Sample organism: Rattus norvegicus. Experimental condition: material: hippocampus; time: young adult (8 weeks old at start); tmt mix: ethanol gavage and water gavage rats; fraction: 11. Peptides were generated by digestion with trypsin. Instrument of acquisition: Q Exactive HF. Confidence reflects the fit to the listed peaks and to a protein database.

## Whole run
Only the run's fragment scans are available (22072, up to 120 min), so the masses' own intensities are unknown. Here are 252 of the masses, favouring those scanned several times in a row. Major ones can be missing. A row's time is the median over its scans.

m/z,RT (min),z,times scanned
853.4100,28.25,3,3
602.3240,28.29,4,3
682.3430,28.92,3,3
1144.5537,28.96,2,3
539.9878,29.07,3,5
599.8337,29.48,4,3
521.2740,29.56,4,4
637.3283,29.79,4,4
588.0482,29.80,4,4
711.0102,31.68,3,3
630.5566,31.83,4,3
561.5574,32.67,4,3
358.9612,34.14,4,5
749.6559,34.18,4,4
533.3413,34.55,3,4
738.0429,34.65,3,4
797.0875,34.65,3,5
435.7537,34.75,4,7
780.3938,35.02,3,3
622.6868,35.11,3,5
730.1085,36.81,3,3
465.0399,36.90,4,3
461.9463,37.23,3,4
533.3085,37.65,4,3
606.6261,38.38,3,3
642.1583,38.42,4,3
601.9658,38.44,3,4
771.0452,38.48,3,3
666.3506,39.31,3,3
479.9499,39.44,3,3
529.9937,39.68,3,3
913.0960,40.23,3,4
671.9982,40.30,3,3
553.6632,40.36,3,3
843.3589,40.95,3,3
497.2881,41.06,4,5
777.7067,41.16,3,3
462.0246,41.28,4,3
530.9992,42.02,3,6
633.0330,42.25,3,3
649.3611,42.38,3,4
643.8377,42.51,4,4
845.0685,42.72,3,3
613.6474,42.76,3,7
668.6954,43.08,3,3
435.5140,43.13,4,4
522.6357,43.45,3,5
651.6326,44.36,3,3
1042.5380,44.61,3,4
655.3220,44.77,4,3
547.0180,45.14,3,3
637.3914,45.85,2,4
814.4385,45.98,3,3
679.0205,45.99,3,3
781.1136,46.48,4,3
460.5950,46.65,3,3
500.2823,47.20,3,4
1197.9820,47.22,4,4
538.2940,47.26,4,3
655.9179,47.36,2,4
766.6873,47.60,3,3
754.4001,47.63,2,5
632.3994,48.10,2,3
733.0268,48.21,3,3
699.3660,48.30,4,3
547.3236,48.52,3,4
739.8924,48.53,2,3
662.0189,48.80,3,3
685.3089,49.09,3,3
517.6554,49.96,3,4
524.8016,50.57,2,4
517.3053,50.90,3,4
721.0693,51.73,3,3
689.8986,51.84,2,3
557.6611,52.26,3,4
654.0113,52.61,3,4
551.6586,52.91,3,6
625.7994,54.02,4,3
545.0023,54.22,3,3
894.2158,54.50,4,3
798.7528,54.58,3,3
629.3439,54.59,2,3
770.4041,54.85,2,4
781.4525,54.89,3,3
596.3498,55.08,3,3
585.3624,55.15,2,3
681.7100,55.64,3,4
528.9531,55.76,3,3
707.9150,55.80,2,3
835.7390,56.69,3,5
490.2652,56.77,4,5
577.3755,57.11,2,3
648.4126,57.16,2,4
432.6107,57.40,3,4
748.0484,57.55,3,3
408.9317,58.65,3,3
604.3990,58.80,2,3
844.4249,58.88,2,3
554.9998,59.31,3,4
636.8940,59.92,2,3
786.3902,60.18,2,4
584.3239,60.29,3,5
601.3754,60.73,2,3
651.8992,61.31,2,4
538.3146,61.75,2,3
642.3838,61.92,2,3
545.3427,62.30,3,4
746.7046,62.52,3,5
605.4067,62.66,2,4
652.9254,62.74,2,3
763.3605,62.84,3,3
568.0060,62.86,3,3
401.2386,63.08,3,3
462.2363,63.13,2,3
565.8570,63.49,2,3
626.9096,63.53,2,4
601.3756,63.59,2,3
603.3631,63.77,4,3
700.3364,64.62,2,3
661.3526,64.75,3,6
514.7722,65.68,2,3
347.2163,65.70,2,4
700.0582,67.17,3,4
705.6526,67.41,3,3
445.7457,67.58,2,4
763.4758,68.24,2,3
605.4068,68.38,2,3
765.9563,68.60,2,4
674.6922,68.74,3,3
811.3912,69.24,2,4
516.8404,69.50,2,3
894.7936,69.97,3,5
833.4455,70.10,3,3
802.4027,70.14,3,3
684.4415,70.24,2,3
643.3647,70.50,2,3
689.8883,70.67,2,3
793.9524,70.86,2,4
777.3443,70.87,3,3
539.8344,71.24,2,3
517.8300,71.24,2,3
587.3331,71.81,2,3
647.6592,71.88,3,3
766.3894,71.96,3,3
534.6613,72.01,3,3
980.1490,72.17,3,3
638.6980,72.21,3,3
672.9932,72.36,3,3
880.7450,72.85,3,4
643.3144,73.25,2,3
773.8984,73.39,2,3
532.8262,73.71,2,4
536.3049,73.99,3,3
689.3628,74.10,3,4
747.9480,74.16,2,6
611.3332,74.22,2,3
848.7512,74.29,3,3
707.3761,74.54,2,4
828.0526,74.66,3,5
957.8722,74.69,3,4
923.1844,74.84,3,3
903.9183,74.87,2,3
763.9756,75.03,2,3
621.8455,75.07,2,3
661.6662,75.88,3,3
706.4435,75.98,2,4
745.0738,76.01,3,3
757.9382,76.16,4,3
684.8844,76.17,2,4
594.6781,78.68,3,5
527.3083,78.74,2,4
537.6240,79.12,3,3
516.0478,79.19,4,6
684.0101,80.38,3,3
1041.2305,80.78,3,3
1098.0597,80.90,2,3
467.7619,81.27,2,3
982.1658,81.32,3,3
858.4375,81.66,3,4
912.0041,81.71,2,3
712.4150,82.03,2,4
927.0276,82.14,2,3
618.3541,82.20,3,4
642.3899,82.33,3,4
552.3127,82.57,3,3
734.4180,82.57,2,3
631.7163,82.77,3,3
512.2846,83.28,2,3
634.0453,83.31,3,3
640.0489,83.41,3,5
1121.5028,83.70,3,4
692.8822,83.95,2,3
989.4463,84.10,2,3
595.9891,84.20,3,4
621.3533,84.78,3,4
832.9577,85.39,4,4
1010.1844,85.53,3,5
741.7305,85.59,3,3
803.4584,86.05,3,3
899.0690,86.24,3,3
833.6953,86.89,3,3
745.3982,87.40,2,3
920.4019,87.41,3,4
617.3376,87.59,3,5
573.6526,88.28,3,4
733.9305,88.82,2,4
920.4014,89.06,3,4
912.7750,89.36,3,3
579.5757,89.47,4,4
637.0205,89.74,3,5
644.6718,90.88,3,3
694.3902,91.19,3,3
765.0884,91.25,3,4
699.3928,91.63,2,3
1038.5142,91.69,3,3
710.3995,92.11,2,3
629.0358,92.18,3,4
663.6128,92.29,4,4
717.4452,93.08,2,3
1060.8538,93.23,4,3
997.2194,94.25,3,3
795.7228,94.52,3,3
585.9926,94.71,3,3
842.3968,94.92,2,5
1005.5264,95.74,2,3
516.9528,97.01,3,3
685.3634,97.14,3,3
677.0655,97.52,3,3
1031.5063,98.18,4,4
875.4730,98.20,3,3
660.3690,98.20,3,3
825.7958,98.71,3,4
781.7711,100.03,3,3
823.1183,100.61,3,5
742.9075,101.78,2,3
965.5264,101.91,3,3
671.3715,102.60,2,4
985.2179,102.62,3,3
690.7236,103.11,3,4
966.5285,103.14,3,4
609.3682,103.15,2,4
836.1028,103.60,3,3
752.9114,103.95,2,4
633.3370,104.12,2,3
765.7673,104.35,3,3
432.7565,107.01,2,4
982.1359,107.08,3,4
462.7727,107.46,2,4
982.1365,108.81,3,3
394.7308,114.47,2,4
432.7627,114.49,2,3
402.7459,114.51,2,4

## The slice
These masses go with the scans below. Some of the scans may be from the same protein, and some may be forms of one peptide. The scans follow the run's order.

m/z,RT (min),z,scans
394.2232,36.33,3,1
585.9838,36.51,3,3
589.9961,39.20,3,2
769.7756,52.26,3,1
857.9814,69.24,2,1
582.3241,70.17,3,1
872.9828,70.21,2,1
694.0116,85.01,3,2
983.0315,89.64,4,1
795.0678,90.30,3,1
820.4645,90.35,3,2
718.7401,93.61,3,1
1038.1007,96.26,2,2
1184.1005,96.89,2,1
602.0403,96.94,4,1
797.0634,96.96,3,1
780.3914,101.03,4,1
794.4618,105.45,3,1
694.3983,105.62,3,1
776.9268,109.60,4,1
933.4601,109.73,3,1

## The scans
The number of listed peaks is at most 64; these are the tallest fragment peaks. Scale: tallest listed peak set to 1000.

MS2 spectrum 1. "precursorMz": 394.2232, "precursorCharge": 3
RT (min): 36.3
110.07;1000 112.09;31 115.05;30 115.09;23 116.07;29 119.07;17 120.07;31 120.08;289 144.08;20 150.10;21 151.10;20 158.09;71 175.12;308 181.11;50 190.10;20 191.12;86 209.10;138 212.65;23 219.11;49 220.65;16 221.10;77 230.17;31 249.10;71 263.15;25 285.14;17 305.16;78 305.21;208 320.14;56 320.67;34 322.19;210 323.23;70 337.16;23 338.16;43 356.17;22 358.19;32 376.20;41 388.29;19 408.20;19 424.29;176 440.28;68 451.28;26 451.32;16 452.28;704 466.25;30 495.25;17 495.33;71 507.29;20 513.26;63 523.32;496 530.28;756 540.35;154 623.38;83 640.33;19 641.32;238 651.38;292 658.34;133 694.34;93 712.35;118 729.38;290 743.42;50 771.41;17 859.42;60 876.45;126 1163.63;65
Annotated peaks:
H immonium	110.07
R-NH3 immonium	112.09
F immonium	120.08
y1-NH3	158.09
y1	175.12
internal-HA-CO	181.11
internal-AF-CO	191.12
internal-HA	209.10
internal-AF	219.11
y2-NH3	305.16
cleaved tag	305.21
y2	322.19
internal-AQH	337.16
internal-HAF	356.17
y3-NH3	376.20
internal-AQHA	408.20
a1	424.29
b1	452.28
a2	495.33
y4-NH3	513.26
b2	523.32
y4	530.28
a3	623.38
y5-NH3	641.32
b3	651.38
y5	658.34
y6-NH3	712.35
y6	729.38
b4-NH3	771.41
Interpretation: [TMTpro]-FAQHAFR, firm

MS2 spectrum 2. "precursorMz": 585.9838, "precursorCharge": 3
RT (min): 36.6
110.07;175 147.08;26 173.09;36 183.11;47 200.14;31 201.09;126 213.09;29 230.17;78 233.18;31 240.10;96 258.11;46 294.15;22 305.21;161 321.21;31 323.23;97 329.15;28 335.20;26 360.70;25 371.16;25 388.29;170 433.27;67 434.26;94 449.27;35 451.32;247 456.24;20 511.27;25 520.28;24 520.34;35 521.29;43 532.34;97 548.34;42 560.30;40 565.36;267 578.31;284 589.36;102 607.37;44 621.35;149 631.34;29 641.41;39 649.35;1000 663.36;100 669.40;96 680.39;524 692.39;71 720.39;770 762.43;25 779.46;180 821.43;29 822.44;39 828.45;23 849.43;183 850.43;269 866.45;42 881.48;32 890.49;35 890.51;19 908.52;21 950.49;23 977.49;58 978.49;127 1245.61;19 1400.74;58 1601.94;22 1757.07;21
Annotated peaks:
internal-AE-CO	173.09
internal-AE	201.09
internal-EQ-H2O	240.10
internal-EQ	258.11
cleaved tag	305.21
internal-AEQ	329.15
b1	434.26
y1	451.32
b2	521.29
y2-NH3	548.34
b3-H2O	560.30
y2	565.36
b3	578.31
a4	621.35
b4-H2O	631.34
b4	649.35
y3-NH3	663.36
y3	680.39
a5	692.39
b5	720.39
y4-NH3	762.43
y4	779.46
a6	821.43
b6	849.43
y5-NH3	890.49
b7	977.49
Interpretation: [TMTpro]-ESGAAEQVDNK[TMTpro], firm

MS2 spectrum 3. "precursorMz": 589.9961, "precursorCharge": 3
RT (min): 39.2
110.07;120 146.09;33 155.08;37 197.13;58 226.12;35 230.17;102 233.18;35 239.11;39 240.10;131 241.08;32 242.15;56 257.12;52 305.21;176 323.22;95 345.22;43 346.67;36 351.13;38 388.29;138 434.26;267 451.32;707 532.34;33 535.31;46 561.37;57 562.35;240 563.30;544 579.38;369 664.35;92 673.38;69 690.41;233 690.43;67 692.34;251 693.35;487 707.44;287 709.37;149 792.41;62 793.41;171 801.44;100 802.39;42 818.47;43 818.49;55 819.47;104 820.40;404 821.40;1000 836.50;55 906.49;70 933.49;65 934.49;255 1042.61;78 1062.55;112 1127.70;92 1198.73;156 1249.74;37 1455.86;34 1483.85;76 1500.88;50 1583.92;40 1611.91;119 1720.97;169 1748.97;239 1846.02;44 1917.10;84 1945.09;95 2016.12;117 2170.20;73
Annotated peaks:
cleaved tag	305.21
b1	434.26
y1	451.32
a2	535.31
y2-H2O	561.37
y2-NH3	562.35
b2	563.30
y2	579.38
a3	664.35
y3-NH3	690.41
b3	692.34
y3	707.44
a4	792.41
b4-H2O	802.39
y4-NH3	818.47
b4	820.40
b5	933.49
Interpretation: [TMTpro]-EEEQLQQQK[TMTpro], firm

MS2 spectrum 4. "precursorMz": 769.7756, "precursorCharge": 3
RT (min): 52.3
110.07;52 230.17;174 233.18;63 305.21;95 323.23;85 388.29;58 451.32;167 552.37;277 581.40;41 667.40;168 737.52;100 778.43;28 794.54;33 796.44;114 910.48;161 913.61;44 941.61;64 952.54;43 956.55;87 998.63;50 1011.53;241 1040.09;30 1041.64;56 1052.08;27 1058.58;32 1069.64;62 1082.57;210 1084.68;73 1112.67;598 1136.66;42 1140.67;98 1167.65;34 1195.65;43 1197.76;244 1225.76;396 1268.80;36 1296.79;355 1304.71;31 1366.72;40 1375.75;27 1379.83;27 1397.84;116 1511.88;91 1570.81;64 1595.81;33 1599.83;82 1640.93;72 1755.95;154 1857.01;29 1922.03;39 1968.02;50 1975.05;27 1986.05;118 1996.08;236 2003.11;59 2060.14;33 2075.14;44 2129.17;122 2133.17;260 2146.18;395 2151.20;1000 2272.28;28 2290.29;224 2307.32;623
Annotated peaks:
cleaved tag	305.21
y1	451.32
y2	552.37
y3	667.40
b1	737.52
y4-H2O	778.43
b2	794.54
y4	796.44
y5	910.48
a3	913.61
b3	941.61
b4	998.63
y6	1011.53
y7	1082.57
a5	1084.68
b5	1112.67
y8	1195.65
a6	1197.76
b6	1225.76
a7	1268.80
b7	1296.79
y10	1366.72
b8-H2O	1379.83
b8	1397.84
b9	1511.88
y12	1570.81
b10	1640.93
b11	1755.95
b12	1857.01
parent	2307.32
Interpretation: [TMTpro]-K[TMTpro]GFGNIATNEDTK[TMTpro], firm

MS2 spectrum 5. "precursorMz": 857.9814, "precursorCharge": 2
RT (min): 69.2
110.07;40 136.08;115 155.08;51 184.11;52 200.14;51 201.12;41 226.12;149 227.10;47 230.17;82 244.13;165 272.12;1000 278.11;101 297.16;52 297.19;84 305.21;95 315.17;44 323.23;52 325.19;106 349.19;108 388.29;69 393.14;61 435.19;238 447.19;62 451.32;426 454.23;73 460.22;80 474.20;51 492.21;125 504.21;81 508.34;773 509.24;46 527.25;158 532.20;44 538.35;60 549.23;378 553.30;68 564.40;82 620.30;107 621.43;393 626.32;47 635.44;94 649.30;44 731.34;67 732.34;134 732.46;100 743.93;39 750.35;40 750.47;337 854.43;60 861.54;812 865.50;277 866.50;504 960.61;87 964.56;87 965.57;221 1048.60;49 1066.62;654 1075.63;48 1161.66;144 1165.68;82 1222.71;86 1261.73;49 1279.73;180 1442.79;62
Annotated peaks:
a2	201.12
cleaved tag	305.21
y1	451.32
b5	454.23
b6	553.30
y2	564.40
y3	635.44
y12^2	743.93
b9	854.43
y5	861.54
y6	960.61
y7	1075.63
y9	1261.73
Interpretation: LDPGAVSDVPEAIK[TMTpro], firm

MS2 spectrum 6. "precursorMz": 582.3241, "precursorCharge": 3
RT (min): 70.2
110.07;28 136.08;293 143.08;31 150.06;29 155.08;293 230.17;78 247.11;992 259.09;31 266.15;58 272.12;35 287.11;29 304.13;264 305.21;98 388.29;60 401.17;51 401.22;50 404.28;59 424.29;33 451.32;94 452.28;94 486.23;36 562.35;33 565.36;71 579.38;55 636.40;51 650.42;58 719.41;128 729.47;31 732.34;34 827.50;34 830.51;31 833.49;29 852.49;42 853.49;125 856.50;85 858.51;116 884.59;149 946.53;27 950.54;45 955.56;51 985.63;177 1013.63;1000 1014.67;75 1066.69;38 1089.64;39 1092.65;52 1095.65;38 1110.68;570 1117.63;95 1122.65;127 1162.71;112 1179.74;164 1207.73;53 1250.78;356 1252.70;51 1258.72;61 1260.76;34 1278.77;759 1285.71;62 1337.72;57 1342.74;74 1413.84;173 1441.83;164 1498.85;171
Annotated peaks:
Y immonium	136.08
y1	150.06
internal-GP	155.08
y2	247.11
internal-PPA	266.15
y3	304.13
cleaved tag	305.21
a1	424.29
b1	452.28
internal-PPAYG	486.23
internal-K[TMTpro]E	562.35
y7	732.34
b2	884.59
a3	985.63
b3	1013.63
b4	1110.68
a5	1179.74
b5	1207.73
a6	1250.78
b6-H2O	1260.76
b6	1278.77
a7	1413.84
b7	1441.83
b8	1498.85
Interpretation: [TMTpro]-FK[TMTpro]EPPAYGPM, firm

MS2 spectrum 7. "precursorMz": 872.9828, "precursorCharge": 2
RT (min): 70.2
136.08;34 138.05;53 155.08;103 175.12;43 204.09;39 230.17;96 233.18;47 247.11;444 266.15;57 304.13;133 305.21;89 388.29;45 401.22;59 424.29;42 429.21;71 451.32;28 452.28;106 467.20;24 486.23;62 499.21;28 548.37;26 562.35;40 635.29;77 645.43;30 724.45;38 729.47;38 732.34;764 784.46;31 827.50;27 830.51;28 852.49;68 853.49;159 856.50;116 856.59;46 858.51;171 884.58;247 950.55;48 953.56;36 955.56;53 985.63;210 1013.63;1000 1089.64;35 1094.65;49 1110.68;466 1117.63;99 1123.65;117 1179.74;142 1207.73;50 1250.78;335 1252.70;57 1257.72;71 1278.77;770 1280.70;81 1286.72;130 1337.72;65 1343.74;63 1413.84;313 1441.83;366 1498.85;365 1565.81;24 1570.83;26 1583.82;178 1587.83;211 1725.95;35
Same neutral mass as scan 6, in a different charge state and at about the same time. Shared peaks include scan 6's b4, b5, b6, b7, b8, y2, y3 and y7.
Annotated peaks:
Y immonium	136.08
internal-GP	155.08
y2	247.11
internal-PPA	266.15
y3	304.13
cleaved tag	305.21
a1	424.29
internal-PPAY	429.21
b1	452.28
y4	467.20
internal-PPAYG	486.23
internal-K[TMTpro]E	562.35
y6	635.29
y7	732.34
a2	856.59
b2	884.58
a3	985.63
b3	1013.63
b4	1110.68
a5	1179.74
b5	1207.73
a6	1250.78
b6	1278.77
a7	1413.84
b7	1441.83
b8	1498.85
Interpretation: [TMTpro]-FK[TMTpro]EPPAYGPM, firm

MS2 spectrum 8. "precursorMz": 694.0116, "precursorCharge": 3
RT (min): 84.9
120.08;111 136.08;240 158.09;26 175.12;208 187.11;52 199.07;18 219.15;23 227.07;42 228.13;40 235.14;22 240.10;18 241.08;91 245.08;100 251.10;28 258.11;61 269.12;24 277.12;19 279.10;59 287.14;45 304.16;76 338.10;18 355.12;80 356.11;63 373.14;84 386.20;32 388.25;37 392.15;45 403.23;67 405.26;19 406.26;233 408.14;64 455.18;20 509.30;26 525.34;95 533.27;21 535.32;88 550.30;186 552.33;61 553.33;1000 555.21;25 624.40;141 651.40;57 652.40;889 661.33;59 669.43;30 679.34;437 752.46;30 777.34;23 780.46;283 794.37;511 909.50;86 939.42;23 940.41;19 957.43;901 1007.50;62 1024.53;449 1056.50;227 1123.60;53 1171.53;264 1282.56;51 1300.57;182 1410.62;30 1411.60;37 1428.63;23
Annotated peaks:
F immonium	120.08
Y immonium	136.08
y1-NH3	158.09
y1	175.12
internal-ED-H2O	227.07
internal-VQ	228.13
internal-QE-H2O	240.10
internal-ED	245.08
internal-YD-CO	251.10
internal-QE	258.11
internal-EF	277.12
internal-YD	279.10
y2-NH3	287.14
y2	304.16
internal-QED-H2O	355.12
internal-QED	373.14
y3-NH3	386.20
internal-DEF	392.15
y3	403.23
b1	406.26
internal-YDE	408.14
a2	525.34
y4-NH3	533.27
b2-H2O	535.32
y4	550.30
b2	553.33
internal-YDEF	555.21
a3	624.40
b3	652.40
y5-H2O	661.33
y5	679.34
a4	752.46
y6-NH3	777.34
b4	780.46
y6	794.37
b5	909.50
y7-H2O	939.42
y7-NH3	940.41
y7	957.43
b6-NH3	1007.50
b6	1024.53
y8	1056.50
b7	1123.60
y9	1171.53
y10-H2O	1282.56
y10	1300.57
y11-H2O	1410.62
y11-NH3	1411.60
y11	1428.63
Interpretation: [TMTpro]-TFVQEDVYDEFVER, firm

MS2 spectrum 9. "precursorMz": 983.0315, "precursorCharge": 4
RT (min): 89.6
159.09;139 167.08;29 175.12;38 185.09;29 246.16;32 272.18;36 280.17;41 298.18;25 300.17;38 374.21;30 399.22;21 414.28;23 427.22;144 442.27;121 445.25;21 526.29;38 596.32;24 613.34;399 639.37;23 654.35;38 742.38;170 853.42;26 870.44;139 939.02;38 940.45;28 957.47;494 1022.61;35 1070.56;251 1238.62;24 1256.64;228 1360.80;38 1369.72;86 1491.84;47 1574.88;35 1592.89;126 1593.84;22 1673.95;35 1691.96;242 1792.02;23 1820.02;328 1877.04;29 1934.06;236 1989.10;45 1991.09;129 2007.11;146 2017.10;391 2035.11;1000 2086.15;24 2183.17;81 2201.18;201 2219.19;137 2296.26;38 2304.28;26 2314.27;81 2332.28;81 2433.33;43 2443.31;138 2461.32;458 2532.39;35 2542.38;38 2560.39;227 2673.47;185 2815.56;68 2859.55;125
Annotated peaks:
W immonium	159.09
internal-PS-H2O	167.08
y1	175.12
internal-PS	185.09
y2	246.16
internal-LW-CO	272.18
internal-PSL-H2O	280.17
internal-PSL	298.18
internal-LW	300.17
y3	374.21
internal-TPSL	399.22
a1	414.28
internal-PSLE	427.22
b1	442.27
y4	445.25
internal-PSLEV	526.29
y6-NH3	596.32
y6	613.34
internal-PSLEVL	639.37
b3	654.35
y7	742.38
y8-NH3	853.42
y8	870.44
b14^2	939.02
y9-NH3	940.45
y9	957.47
b6	1022.61
y10	1070.56
y11-H2O	1238.62
y11	1256.64
b9	1360.80
y12	1369.72
b10	1491.84
b11-H2O	1574.88
b11	1592.89
b12-H2O	1673.95
b12	1691.96
a13	1792.02
b13	1820.02
b14	1877.04
b15	1934.06
a16	2007.11
b16-H2O	2017.10
b16	2035.11
b18-H2O	2201.18
b18	2219.19
a19	2304.28
b19-H2O	2314.27
b19	2332.28
a20	2433.33
b20-H2O	2443.31
b20	2461.32
a21	2532.39
b21-H2O	2542.38
b21	2560.39
b22	2673.47
b23	2859.55
Interpretation: [TMTpro]-HPDLVRPLQMTVQGGTPSLEVLWLSQEPAAQAR, firm

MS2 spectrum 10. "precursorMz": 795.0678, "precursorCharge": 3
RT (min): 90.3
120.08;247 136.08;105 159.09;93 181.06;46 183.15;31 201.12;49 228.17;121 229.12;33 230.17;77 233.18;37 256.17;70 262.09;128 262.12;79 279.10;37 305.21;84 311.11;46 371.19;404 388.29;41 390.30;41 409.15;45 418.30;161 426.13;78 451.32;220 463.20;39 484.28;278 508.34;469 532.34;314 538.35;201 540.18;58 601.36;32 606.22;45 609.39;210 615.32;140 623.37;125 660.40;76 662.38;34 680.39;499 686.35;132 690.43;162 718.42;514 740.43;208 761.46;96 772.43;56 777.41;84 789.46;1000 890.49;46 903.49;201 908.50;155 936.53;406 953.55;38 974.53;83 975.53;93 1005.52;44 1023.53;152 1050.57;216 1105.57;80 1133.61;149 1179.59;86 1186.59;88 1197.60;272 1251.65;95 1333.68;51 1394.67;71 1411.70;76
Annotated peaks:
F immonium	120.08
Y immonium	136.08
W immonium	159.09
internal-DL-CO	201.12
internal-DL	229.12
internal-NM[Oxidation]	262.09
internal-FN	262.12
internal-YD	279.10
cleaved tag	305.21
internal-M[Oxidation]Y	311.11
a1	390.30
internal-FNM[Oxidation]	409.15
b1	418.30
internal-M[Oxidation]YD	426.13
y1	451.32
y2	508.34
b2	532.34
internal-NM[Oxidation]YD	540.18
y3	623.37
y4-H2O	662.38
y4	680.39
a3	690.43
b3	718.42
a4	761.46
b4-NH3	772.43
y5-H2O	777.41
b4	789.46
y6-H2O	890.49
y6	908.50
b5	936.53
y7-H2O	1005.52
y7	1023.53
b6	1050.57
b7-CH4SO	1133.61
b7-H2O	1179.59
y8	1186.59
b7	1197.60
b9-CH4SO	1411.70
Interpretation: [TMTpro]-LNWAFNM[Oxidation]YDLDGDGK[TMTpro], firm

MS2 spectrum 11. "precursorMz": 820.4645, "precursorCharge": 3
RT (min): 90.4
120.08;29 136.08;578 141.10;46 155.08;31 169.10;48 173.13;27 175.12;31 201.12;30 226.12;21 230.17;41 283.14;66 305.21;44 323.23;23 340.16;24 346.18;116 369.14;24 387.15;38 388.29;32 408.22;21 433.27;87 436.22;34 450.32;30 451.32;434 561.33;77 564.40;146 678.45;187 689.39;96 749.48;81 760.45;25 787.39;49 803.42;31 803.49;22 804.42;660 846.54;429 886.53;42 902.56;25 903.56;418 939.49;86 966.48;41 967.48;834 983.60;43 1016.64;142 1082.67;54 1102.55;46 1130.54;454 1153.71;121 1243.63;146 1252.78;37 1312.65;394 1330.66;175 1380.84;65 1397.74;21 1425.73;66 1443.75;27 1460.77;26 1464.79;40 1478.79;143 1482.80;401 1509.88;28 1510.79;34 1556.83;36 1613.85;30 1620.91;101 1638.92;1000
Annotated peaks:
Y immonium	136.08
internal-PA-CO	141.10
internal-GP	155.08
internal-PA	169.10
internal-LS-CO	173.13
internal-LS	201.12
internal-GPA	226.12
internal-PAN	283.14
cleaved tag	305.21
internal-GPAN	340.16
b1	433.27
y1	451.32
b2	561.33
y2	564.40
y3	678.45
b3	689.39
y4	749.48
b4-NH3	787.39
b4	804.42
y5	846.54
y6-NH3	886.53
y6	903.56
a5	939.49
b5	967.48
y7	1016.64
a6	1102.55
b6	1130.54
b7	1243.63
b8-H2O	1312.65
b8	1330.66
b9-H2O	1425.73
b9	1443.75
b10	1556.83
b11	1613.85
Interpretation: [TMTpro]-QQQDYYLSILGPANIK[TMTpro], firm

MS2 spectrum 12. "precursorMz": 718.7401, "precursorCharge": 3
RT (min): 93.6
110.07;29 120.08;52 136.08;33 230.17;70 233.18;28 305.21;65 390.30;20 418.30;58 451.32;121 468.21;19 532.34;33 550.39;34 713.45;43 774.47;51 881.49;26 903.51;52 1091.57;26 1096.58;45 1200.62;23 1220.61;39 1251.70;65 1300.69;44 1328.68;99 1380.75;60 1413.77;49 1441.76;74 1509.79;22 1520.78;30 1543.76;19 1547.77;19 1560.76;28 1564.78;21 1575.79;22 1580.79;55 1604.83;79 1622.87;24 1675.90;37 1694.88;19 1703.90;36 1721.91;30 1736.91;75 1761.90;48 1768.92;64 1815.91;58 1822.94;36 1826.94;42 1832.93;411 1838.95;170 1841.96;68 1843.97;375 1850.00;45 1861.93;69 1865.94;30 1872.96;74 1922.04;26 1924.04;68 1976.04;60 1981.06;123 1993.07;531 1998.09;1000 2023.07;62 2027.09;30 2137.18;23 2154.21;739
Annotated peaks: none made
Interpretation: unassigned

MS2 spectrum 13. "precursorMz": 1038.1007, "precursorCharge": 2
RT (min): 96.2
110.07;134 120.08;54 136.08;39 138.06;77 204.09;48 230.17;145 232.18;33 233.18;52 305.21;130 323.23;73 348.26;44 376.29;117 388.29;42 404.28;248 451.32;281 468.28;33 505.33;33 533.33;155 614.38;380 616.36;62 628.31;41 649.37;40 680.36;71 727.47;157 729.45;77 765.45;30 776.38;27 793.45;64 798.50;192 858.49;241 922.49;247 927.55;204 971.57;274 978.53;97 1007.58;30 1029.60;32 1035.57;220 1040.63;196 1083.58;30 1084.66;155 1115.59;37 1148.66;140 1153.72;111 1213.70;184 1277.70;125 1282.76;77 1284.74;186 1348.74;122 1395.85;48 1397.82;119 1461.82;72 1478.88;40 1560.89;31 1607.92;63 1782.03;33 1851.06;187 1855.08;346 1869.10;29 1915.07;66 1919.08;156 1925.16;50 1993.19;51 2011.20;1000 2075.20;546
Annotated peaks:
Y immonium	136.08
cleaved tag	305.21
a1	376.29
b1	404.28
y1	451.32
a2	505.33
b2	533.33
y2	614.38
b3-CH4SO	616.36
b3	680.36
y3	727.47
b4-CH4SO	729.45
a4	765.45
b4	793.45
y4	798.50
b5-CH4SO	858.49
b5	922.49
y5	927.55
b6-CH4SO	971.57
a6	1007.58
b6	1035.57
y6	1040.63
b7-CH4SO	1084.66
b7	1148.66
y7	1153.72
b8-CH4SO	1213.70
b8	1277.70
y8	1282.76
b9-CH4SO	1284.74
b9	1348.74
y9	1395.85
b10-CH4SO	1397.82
b10	1461.82
y10-CH4SO	1478.88
b11-CH4SO	1560.89
y11-CH4SO	1607.92
parent	2075.20
Interpretation: [TMTpro]-VEM[Oxidation]LEIIEAIYK[TMTpro], firm

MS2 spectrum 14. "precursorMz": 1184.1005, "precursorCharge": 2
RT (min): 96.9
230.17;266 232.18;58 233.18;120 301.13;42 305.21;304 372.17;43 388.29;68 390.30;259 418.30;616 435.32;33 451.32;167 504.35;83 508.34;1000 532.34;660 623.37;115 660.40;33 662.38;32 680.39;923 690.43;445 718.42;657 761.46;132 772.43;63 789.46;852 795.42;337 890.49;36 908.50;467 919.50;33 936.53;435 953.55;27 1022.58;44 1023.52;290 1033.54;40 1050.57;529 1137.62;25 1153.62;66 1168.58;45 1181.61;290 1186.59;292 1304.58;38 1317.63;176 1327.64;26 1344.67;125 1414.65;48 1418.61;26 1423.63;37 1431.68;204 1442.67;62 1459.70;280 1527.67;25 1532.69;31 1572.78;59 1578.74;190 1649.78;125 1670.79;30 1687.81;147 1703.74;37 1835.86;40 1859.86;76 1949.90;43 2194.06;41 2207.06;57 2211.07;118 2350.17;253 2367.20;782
Against scan 10, the neutral mass is about 16.00 Da lighter. Shared peaks include scan 10's b6, y1, y2, y3, y4, y6, y7 and y8. Shifted by that mass: scan 10's b7 to 1181.61.
Annotated peaks:
internal-NW	301.13
cleaved tag	305.21
internal-NWA	372.17
a1	390.30
b1	418.30
y1	451.32
a2	504.35
y2	508.34
b2	532.34
y3	623.37
y4-H2O	662.38
y4	680.39
a3	690.43
b3	718.42
a4	761.46
b4-NH3	772.43
b4	789.46
y5	795.42
y6-H2O	890.49
y6	908.50
b5-NH3	919.50
b5	936.53
a6	1022.58
y7	1023.52
b6-NH3	1033.54
b6	1050.57
a7	1153.62
y8-H2O	1168.58
b7	1181.61
y8	1186.59
y9	1317.63
b8-NH3	1327.64
b8	1344.67
y10-NH3	1414.65
y10	1431.68
b9-NH3	1442.67
b9	1459.70
b10	1572.78
y11	1578.74
y12	1649.78
b11-NH3	1670.79
b11	1687.81
y13	1835.86
b13	1859.86
y14	1949.90
parent	2367.20
Interpretation: [TMTpro]-LNWAFNMYDLDGDGK[TMTpro], firm

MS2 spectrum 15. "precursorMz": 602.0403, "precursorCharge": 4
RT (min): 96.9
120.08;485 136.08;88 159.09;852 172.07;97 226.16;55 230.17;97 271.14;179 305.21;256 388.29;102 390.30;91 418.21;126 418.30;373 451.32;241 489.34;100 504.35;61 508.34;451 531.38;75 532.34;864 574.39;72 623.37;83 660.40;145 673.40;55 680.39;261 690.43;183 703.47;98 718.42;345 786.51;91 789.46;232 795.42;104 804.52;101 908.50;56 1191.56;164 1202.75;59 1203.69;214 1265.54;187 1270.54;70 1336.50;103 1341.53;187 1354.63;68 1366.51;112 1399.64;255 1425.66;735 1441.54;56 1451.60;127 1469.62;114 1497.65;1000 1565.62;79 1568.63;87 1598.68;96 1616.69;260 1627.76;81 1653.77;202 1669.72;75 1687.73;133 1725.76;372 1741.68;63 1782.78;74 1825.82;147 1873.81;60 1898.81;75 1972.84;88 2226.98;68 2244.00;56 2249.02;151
Relative to scan 14, the neutral mass is about 37.95 Da heavier. Shared peaks include scan 14's b3, b4, y1, y2, y3, y4, y5 and y6. Moved by the same mass: that scan's b9 to 1497.65, b11 to 1725.76, y10 to 1469.62, y11 to 1616.69, y12 to 1687.73.
Annotated peaks:
F immonium	120.08
Y immonium	136.08
W immonium	159.09
y1^2	226.16
cleaved tag	305.21
a1	390.30
b1	418.30
y1	451.32
a2	504.35
y2	508.34
b2	532.34
y3	623.37
y4	680.39
a3	690.43
b3	718.42
b4	789.46
y5	795.42
y6	908.50
y10-H2O	1451.60
y10	1469.62
b9	1497.65
y11-H2O	1598.68
y11	1616.69
y12-H2O	1669.72
y12	1687.73
b11	1725.76
b12	1782.78
y13	1873.81
Interpretation: [TMTpro]-LNWAFNMYDLDGDGK[TMTpro], carrying a calcium ion in place of two protons (+37.947 Da) at an undetermined site, good

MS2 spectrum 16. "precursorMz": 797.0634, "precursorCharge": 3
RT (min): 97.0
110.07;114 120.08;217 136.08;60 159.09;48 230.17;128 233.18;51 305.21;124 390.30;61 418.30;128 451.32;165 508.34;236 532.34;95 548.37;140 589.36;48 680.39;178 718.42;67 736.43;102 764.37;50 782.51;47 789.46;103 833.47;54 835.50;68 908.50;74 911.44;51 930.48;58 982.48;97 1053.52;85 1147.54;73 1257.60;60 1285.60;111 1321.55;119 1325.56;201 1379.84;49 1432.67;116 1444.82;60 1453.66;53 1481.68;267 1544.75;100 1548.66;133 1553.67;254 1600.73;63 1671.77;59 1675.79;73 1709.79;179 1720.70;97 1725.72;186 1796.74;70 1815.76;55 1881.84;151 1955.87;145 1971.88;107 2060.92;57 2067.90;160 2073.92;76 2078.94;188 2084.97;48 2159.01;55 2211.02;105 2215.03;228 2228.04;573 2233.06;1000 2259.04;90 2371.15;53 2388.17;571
Against scan 14, the neutral mass is about 21.98 Da heavier. Shared peaks include scan 14's b1, b2, b3, b4, y1, y2, y4 and y6. Moved by the same mass: scan 14's b9 to 1481.68, b11 to 1709.79, b13 to 1881.84, y10 to 1453.66, y11 to 1600.73.
Annotated peaks:
F immonium	120.08
Y immonium	136.08
W immonium	159.09
cleaved tag	305.21
a1	390.30
b1	418.30
y1	451.32
y2	508.34
b2	532.34
y4	680.39
b3	718.42
b4	789.46
y6	908.50
y10	1453.66
b9	1481.68
y11	1600.73
y12	1671.77
b11	1709.79
b13	1881.84
y14	1971.88
Interpretation: [TMTpro]-LNWAFNMYDLDGDGK[TMTpro] plus a sodium ion in place of a proton (+21.982 Da), site not determined, good

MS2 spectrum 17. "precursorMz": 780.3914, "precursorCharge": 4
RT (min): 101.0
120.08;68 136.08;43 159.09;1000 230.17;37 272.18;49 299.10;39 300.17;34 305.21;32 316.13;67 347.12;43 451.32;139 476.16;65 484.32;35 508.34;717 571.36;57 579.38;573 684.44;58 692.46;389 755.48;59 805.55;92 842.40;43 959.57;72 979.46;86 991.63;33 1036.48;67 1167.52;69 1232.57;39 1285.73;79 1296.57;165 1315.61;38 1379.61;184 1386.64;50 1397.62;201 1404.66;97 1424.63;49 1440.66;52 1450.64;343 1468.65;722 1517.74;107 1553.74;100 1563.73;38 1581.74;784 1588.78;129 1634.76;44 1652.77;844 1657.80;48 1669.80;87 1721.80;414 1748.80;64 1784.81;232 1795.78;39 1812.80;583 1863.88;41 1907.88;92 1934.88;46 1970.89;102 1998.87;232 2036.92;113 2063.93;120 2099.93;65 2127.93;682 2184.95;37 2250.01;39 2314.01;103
Annotated peaks:
F immonium	120.08
W immonium	159.09
internal-WL-CO	272.18
internal-WL	300.17
cleaved tag	305.21
internal-WE	316.13
internal-C[Carbamidomethyl]W	347.12
y1	451.32
internal-C[Carbamidomethyl]WE	476.16
y2	508.34
y3	579.38
y4	692.46
y5	805.55
b4	842.40
b5	979.46
y6	991.63
b6	1036.48
b7	1167.52
b8-CH4SO	1232.57
b8	1296.57
b9-H2O	1379.61
b9	1397.62
b10-CH4SO	1404.66
a10	1440.66
b10-H2O	1450.64
b10	1468.65
b11-CH4SO	1517.74
a11	1553.74
b11-H2O	1563.73
b11	1581.74
b12-CH4SO	1588.78
b12-H2O	1634.76
b12	1652.77
b13-CH4SO	1748.80
a13	1784.81
b13-NH3	1795.78
b13	1812.80
b14-CH4SO	1934.88
a14	1970.89
b14	1998.87
b15-CH4SO	2063.93
a15	2099.93
b15	2127.93
b16-CH4SO	2250.01
b16	2314.01
Interpretation: [TMTpro]-M[Oxidation]FNEHGMETALAC[Carbamidomethyl]WEWLLAGK[TMTpro], firm

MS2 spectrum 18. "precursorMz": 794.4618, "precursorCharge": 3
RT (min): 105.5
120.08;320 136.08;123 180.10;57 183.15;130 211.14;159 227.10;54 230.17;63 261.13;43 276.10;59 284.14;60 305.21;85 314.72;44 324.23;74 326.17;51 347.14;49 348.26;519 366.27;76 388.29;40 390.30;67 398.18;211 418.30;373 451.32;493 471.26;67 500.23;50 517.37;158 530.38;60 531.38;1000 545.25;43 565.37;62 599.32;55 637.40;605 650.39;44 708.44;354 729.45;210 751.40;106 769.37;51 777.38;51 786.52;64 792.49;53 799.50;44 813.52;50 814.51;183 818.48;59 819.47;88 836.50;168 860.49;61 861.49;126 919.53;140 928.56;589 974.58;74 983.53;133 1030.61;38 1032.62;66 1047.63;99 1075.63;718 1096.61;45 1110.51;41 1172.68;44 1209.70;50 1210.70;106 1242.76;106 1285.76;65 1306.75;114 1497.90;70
Annotated peaks:
F immonium	120.08
internal-IP-CO	183.15
internal-IP	211.14
internal-LM[Oxidation]	261.13
internal-M[Oxidation]Q	276.10
internal-PW	284.14
cleaved tag	305.21
internal-PLL	324.23
internal-M[Oxidation]QA	347.14
a1	390.30
internal-PWN	398.18
b1	418.30
y1	451.32
internal-PLLM[Oxidation]	471.26
b2	531.38
internal-PWNF	545.25
internal-PLLM[Oxidation]Q	599.32
y2	637.40
y3	708.44
a4	786.52
b4	814.51
y4-H2O	818.48
y4-NH3	819.47
y4	836.50
y5-CH4SO	919.53
b5	928.56
y5	983.53
y6-CH4SO	1032.62
a6	1047.63
b6	1075.63
y6	1096.61
b7	1172.68
y7	1209.70
y8-CH4SO	1242.76
b8	1285.76
y8	1306.75
Interpretation: [TMTpro]-IIPWNFPLLM[Oxidation]QAWK[TMTpro], firm

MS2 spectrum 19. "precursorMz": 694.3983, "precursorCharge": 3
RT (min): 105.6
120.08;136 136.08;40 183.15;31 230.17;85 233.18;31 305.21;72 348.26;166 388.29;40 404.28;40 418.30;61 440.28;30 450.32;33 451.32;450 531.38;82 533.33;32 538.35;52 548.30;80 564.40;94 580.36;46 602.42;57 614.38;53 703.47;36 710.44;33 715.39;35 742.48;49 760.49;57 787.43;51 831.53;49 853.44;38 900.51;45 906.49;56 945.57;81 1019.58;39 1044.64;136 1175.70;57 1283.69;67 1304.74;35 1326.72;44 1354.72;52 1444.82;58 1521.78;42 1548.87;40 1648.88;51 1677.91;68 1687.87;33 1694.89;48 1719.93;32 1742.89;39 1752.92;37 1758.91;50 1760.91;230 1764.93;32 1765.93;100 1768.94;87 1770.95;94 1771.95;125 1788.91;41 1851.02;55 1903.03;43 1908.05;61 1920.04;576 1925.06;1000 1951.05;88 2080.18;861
Relative to scan 13, this peptide measures about 5.99 Da heavier. The peaks in common include that scan's b1, b2, y1 and y2. Shifted by that mass: scan 13's b8 to 1283.69, b9 to 1354.72.
Annotated peaks:
Y immonium	136.08
cleaved tag	305.21
b1	404.28
y1	451.32
b2	533.33
y2	614.38
y3-NH3	710.44
b5	906.49
b6	1019.58
y7	1175.70
b8	1283.69
y8	1304.74
a9	1326.72
b9	1354.72
y10	1548.87
y11	1677.91
Interpretation: [TMTpro]-VEMLEIIEAIYK[TMTpro] plus a sodium ion in place of a proton (+21.982 Da), site not determined, good

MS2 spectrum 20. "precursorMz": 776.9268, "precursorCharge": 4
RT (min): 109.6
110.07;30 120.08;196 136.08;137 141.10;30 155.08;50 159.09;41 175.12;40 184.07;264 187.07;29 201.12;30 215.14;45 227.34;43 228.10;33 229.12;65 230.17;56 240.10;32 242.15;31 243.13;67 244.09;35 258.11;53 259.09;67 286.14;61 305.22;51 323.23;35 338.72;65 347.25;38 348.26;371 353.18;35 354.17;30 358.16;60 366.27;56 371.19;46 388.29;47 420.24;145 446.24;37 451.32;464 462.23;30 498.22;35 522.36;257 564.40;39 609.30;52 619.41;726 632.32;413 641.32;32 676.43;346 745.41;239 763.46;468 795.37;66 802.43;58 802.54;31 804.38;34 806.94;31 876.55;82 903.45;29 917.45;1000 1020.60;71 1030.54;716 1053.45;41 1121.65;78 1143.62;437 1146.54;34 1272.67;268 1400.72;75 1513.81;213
Annotated peaks:
internal-GP	155.08
internal-SL	201.12
internal-IT	215.14
internal-DI	229.12
internal-EQ-H2O	240.10
internal-QL	242.15
internal-LE	243.13
internal-EQ	258.11
internal-EE	259.09
internal-DIG	286.14
cleaved tag	305.22
y4^2	338.72
internal-LEQ-H2O	353.18
internal-VEE	358.16
internal-LEQ	371.19
b1	420.24
y1	451.32
internal-PDIGD	498.22
y2	522.36
y3	619.41
b3	632.32
y4	676.43
b4	745.41
y5	763.46
b5	802.43
y6	876.55
b6	917.45
y8	1020.60
b7	1030.54
y9	1121.65
b8	1143.62
b9	1272.67
b10	1400.72
b11	1513.81
Interpretation: [TMTpro]-DPDIGDLLEQLVEEITGSLSGPAK[TMTpro], firm

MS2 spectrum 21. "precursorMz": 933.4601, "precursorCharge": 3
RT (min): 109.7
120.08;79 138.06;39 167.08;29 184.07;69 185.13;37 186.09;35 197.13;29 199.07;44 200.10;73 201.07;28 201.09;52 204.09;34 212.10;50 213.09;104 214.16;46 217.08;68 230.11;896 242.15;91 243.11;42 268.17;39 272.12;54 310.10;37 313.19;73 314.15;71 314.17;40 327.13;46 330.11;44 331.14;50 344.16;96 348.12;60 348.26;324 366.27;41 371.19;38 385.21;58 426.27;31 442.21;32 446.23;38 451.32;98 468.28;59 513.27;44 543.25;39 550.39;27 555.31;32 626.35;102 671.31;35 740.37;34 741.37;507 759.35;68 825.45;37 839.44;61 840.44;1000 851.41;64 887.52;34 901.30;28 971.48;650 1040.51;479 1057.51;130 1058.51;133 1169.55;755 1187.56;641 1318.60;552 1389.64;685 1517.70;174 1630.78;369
Annotated peaks:
internal-IA	185.13
internal-AN	186.09
internal-SE-H2O	199.07
internal-AQ	200.10
internal-AE	201.09
y2-H2O	212.10
y2-NH3	213.09
internal-QI-CO	214.16
internal-SE	217.08
y2	230.11
internal-QI	242.15
internal-GAN	243.11
internal-AEA	272.12
internal-AQI	313.19
internal-AGAN	314.15
internal-IAE	314.17
y3-NH3	327.13
internal-MSE-H2O	330.11
internal-MAQ	331.14
y3	344.16
internal-MSE	348.12
internal-IAEA	385.21
internal-ALLQ	426.27
b1	468.28
y6	543.25
b2	555.31
b3	626.35
y7	671.31
b4	741.37
b5	840.44
b6	971.48
b7-H2O	1040.51
b7	1058.51
b8-H2O	1169.55
b8	1187.56
b9	1318.60
b10	1389.64
b11	1517.70
b12	1630.78
Interpretation: [TMTpro]-YSADVMSEMAQIAEALLQAGANPN, firm

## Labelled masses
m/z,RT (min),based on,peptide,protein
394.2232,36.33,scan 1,[TMTpro]-FAQHAFR,Vsnl1 (or a close relative)
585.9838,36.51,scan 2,[TMTpro]-ESGAAEQVDNK[TMTpro],Ankfy1
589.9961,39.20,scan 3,[TMTpro]-EEEQLQQQK[TMTpro],Usp8
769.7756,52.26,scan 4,[TMTpro]-K[TMTpro]GFGNIATNEDTK[TMTpro],Fgb
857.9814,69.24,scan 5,LDPGAVSDVPEAIK[TMTpro],Pi4ka
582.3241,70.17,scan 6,[TMTpro]-FK[TMTpro]EPPAYGPM,Ppp3ca
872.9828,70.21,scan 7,[TMTpro]-FK[TMTpro]EPPAYGPM,Ppp3ca
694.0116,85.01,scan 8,[TMTpro]-TFVQEDVYDEFVER,Aldh2
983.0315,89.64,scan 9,[TMTpro]-HPDLVRPLQMTVQGGTPSLEVLWLSQEPAAQAR,Fam120b
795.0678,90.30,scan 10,[TMTpro]-LNWAFNM[Oxidation]YDLDGDGK[TMTpro],Vsnl1
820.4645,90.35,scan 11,[TMTpro]-QQQDYYLSILGPANIK[TMTpro],Usp8
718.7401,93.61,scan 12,unassigned,-
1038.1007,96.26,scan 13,[TMTpro]-VEM[Oxidation]LEIIEAIYK[TMTpro],Vsnl1
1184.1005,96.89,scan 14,[TMTpro]-LNWAFNMYDLDGDGK[TMTpro],Vsnl1
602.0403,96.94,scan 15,[TMTpro]-LNWAFNMYDLDGDGK[TMTpro] with a calcium ion in place of two protons (+37.947 Da) (unlocalised),Vsnl1
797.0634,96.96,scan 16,[TMTpro]-LNWAFNMYDLDGDGK[TMTpro] with a sodium ion in place of a proton (+21.982 Da) (unlocalised),Vsnl1
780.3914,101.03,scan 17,[TMTpro]-M[Oxidation]FNEHGMETALAC[Carbamidomethyl]WEWLLAGK[TMTpro],Pi4ka
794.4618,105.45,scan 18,[TMTpro]-IIPWNFPLLM[Oxidation]QAWK[TMTpro],Aldh2
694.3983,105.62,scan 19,"[TMTpro]-VEMLEIIEAIYK[TMTpro], carrying a sodium ion in place of a proton (+21.982 Da) at an undetermined site",Vsnl1
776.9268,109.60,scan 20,[TMTpro]-DPDIGDLLEQLVEEITGSLSGPAK[TMTpro],Pi4ka
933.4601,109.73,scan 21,[TMTpro]-YSADVMSEMAQIAEALLQAGANPN,Ankfy1

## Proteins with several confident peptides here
- Scans 1, 10, 13, 14, 15, 16 and 19: 3 peptides of Visinin-like protein 1 (Vsnl1, P62762). These scans cover residues 64-70, 101-115 and 119-130 of its 191 residues. 1 of the peptides could also come from a close relative.
- Scans 2 and 21: 2 peptides of Ankyrin repeat and FYVE domain containing 1 (Ankfy1, A0A8I5Y6Q8). These scans cover residues 348-371 and 870-880 of its 1179 residues.
- Scans 3 and 11: 2 peptides of Ubiquitin carboxyl-terminal hydrolase 8 (Usp8, D3ZN39). These scans cover residues 81-96 and 129-137 of its 1081 residues.
- Scans 5, 17 and 20: 3 peptides of Phosphatidylinositol 4-kinase alpha (Pi4ka, O08662). These scans cover residues 1215-1235, 1572-1585 and 1699-1722 of its 2096 residues.
- Scans 8 and 18: 2 peptides of Aldehyde dehydrogenase, mitochondrial (Aldh2, P11884). These scans cover residues 184-197 and 327-340 of its 519 residues.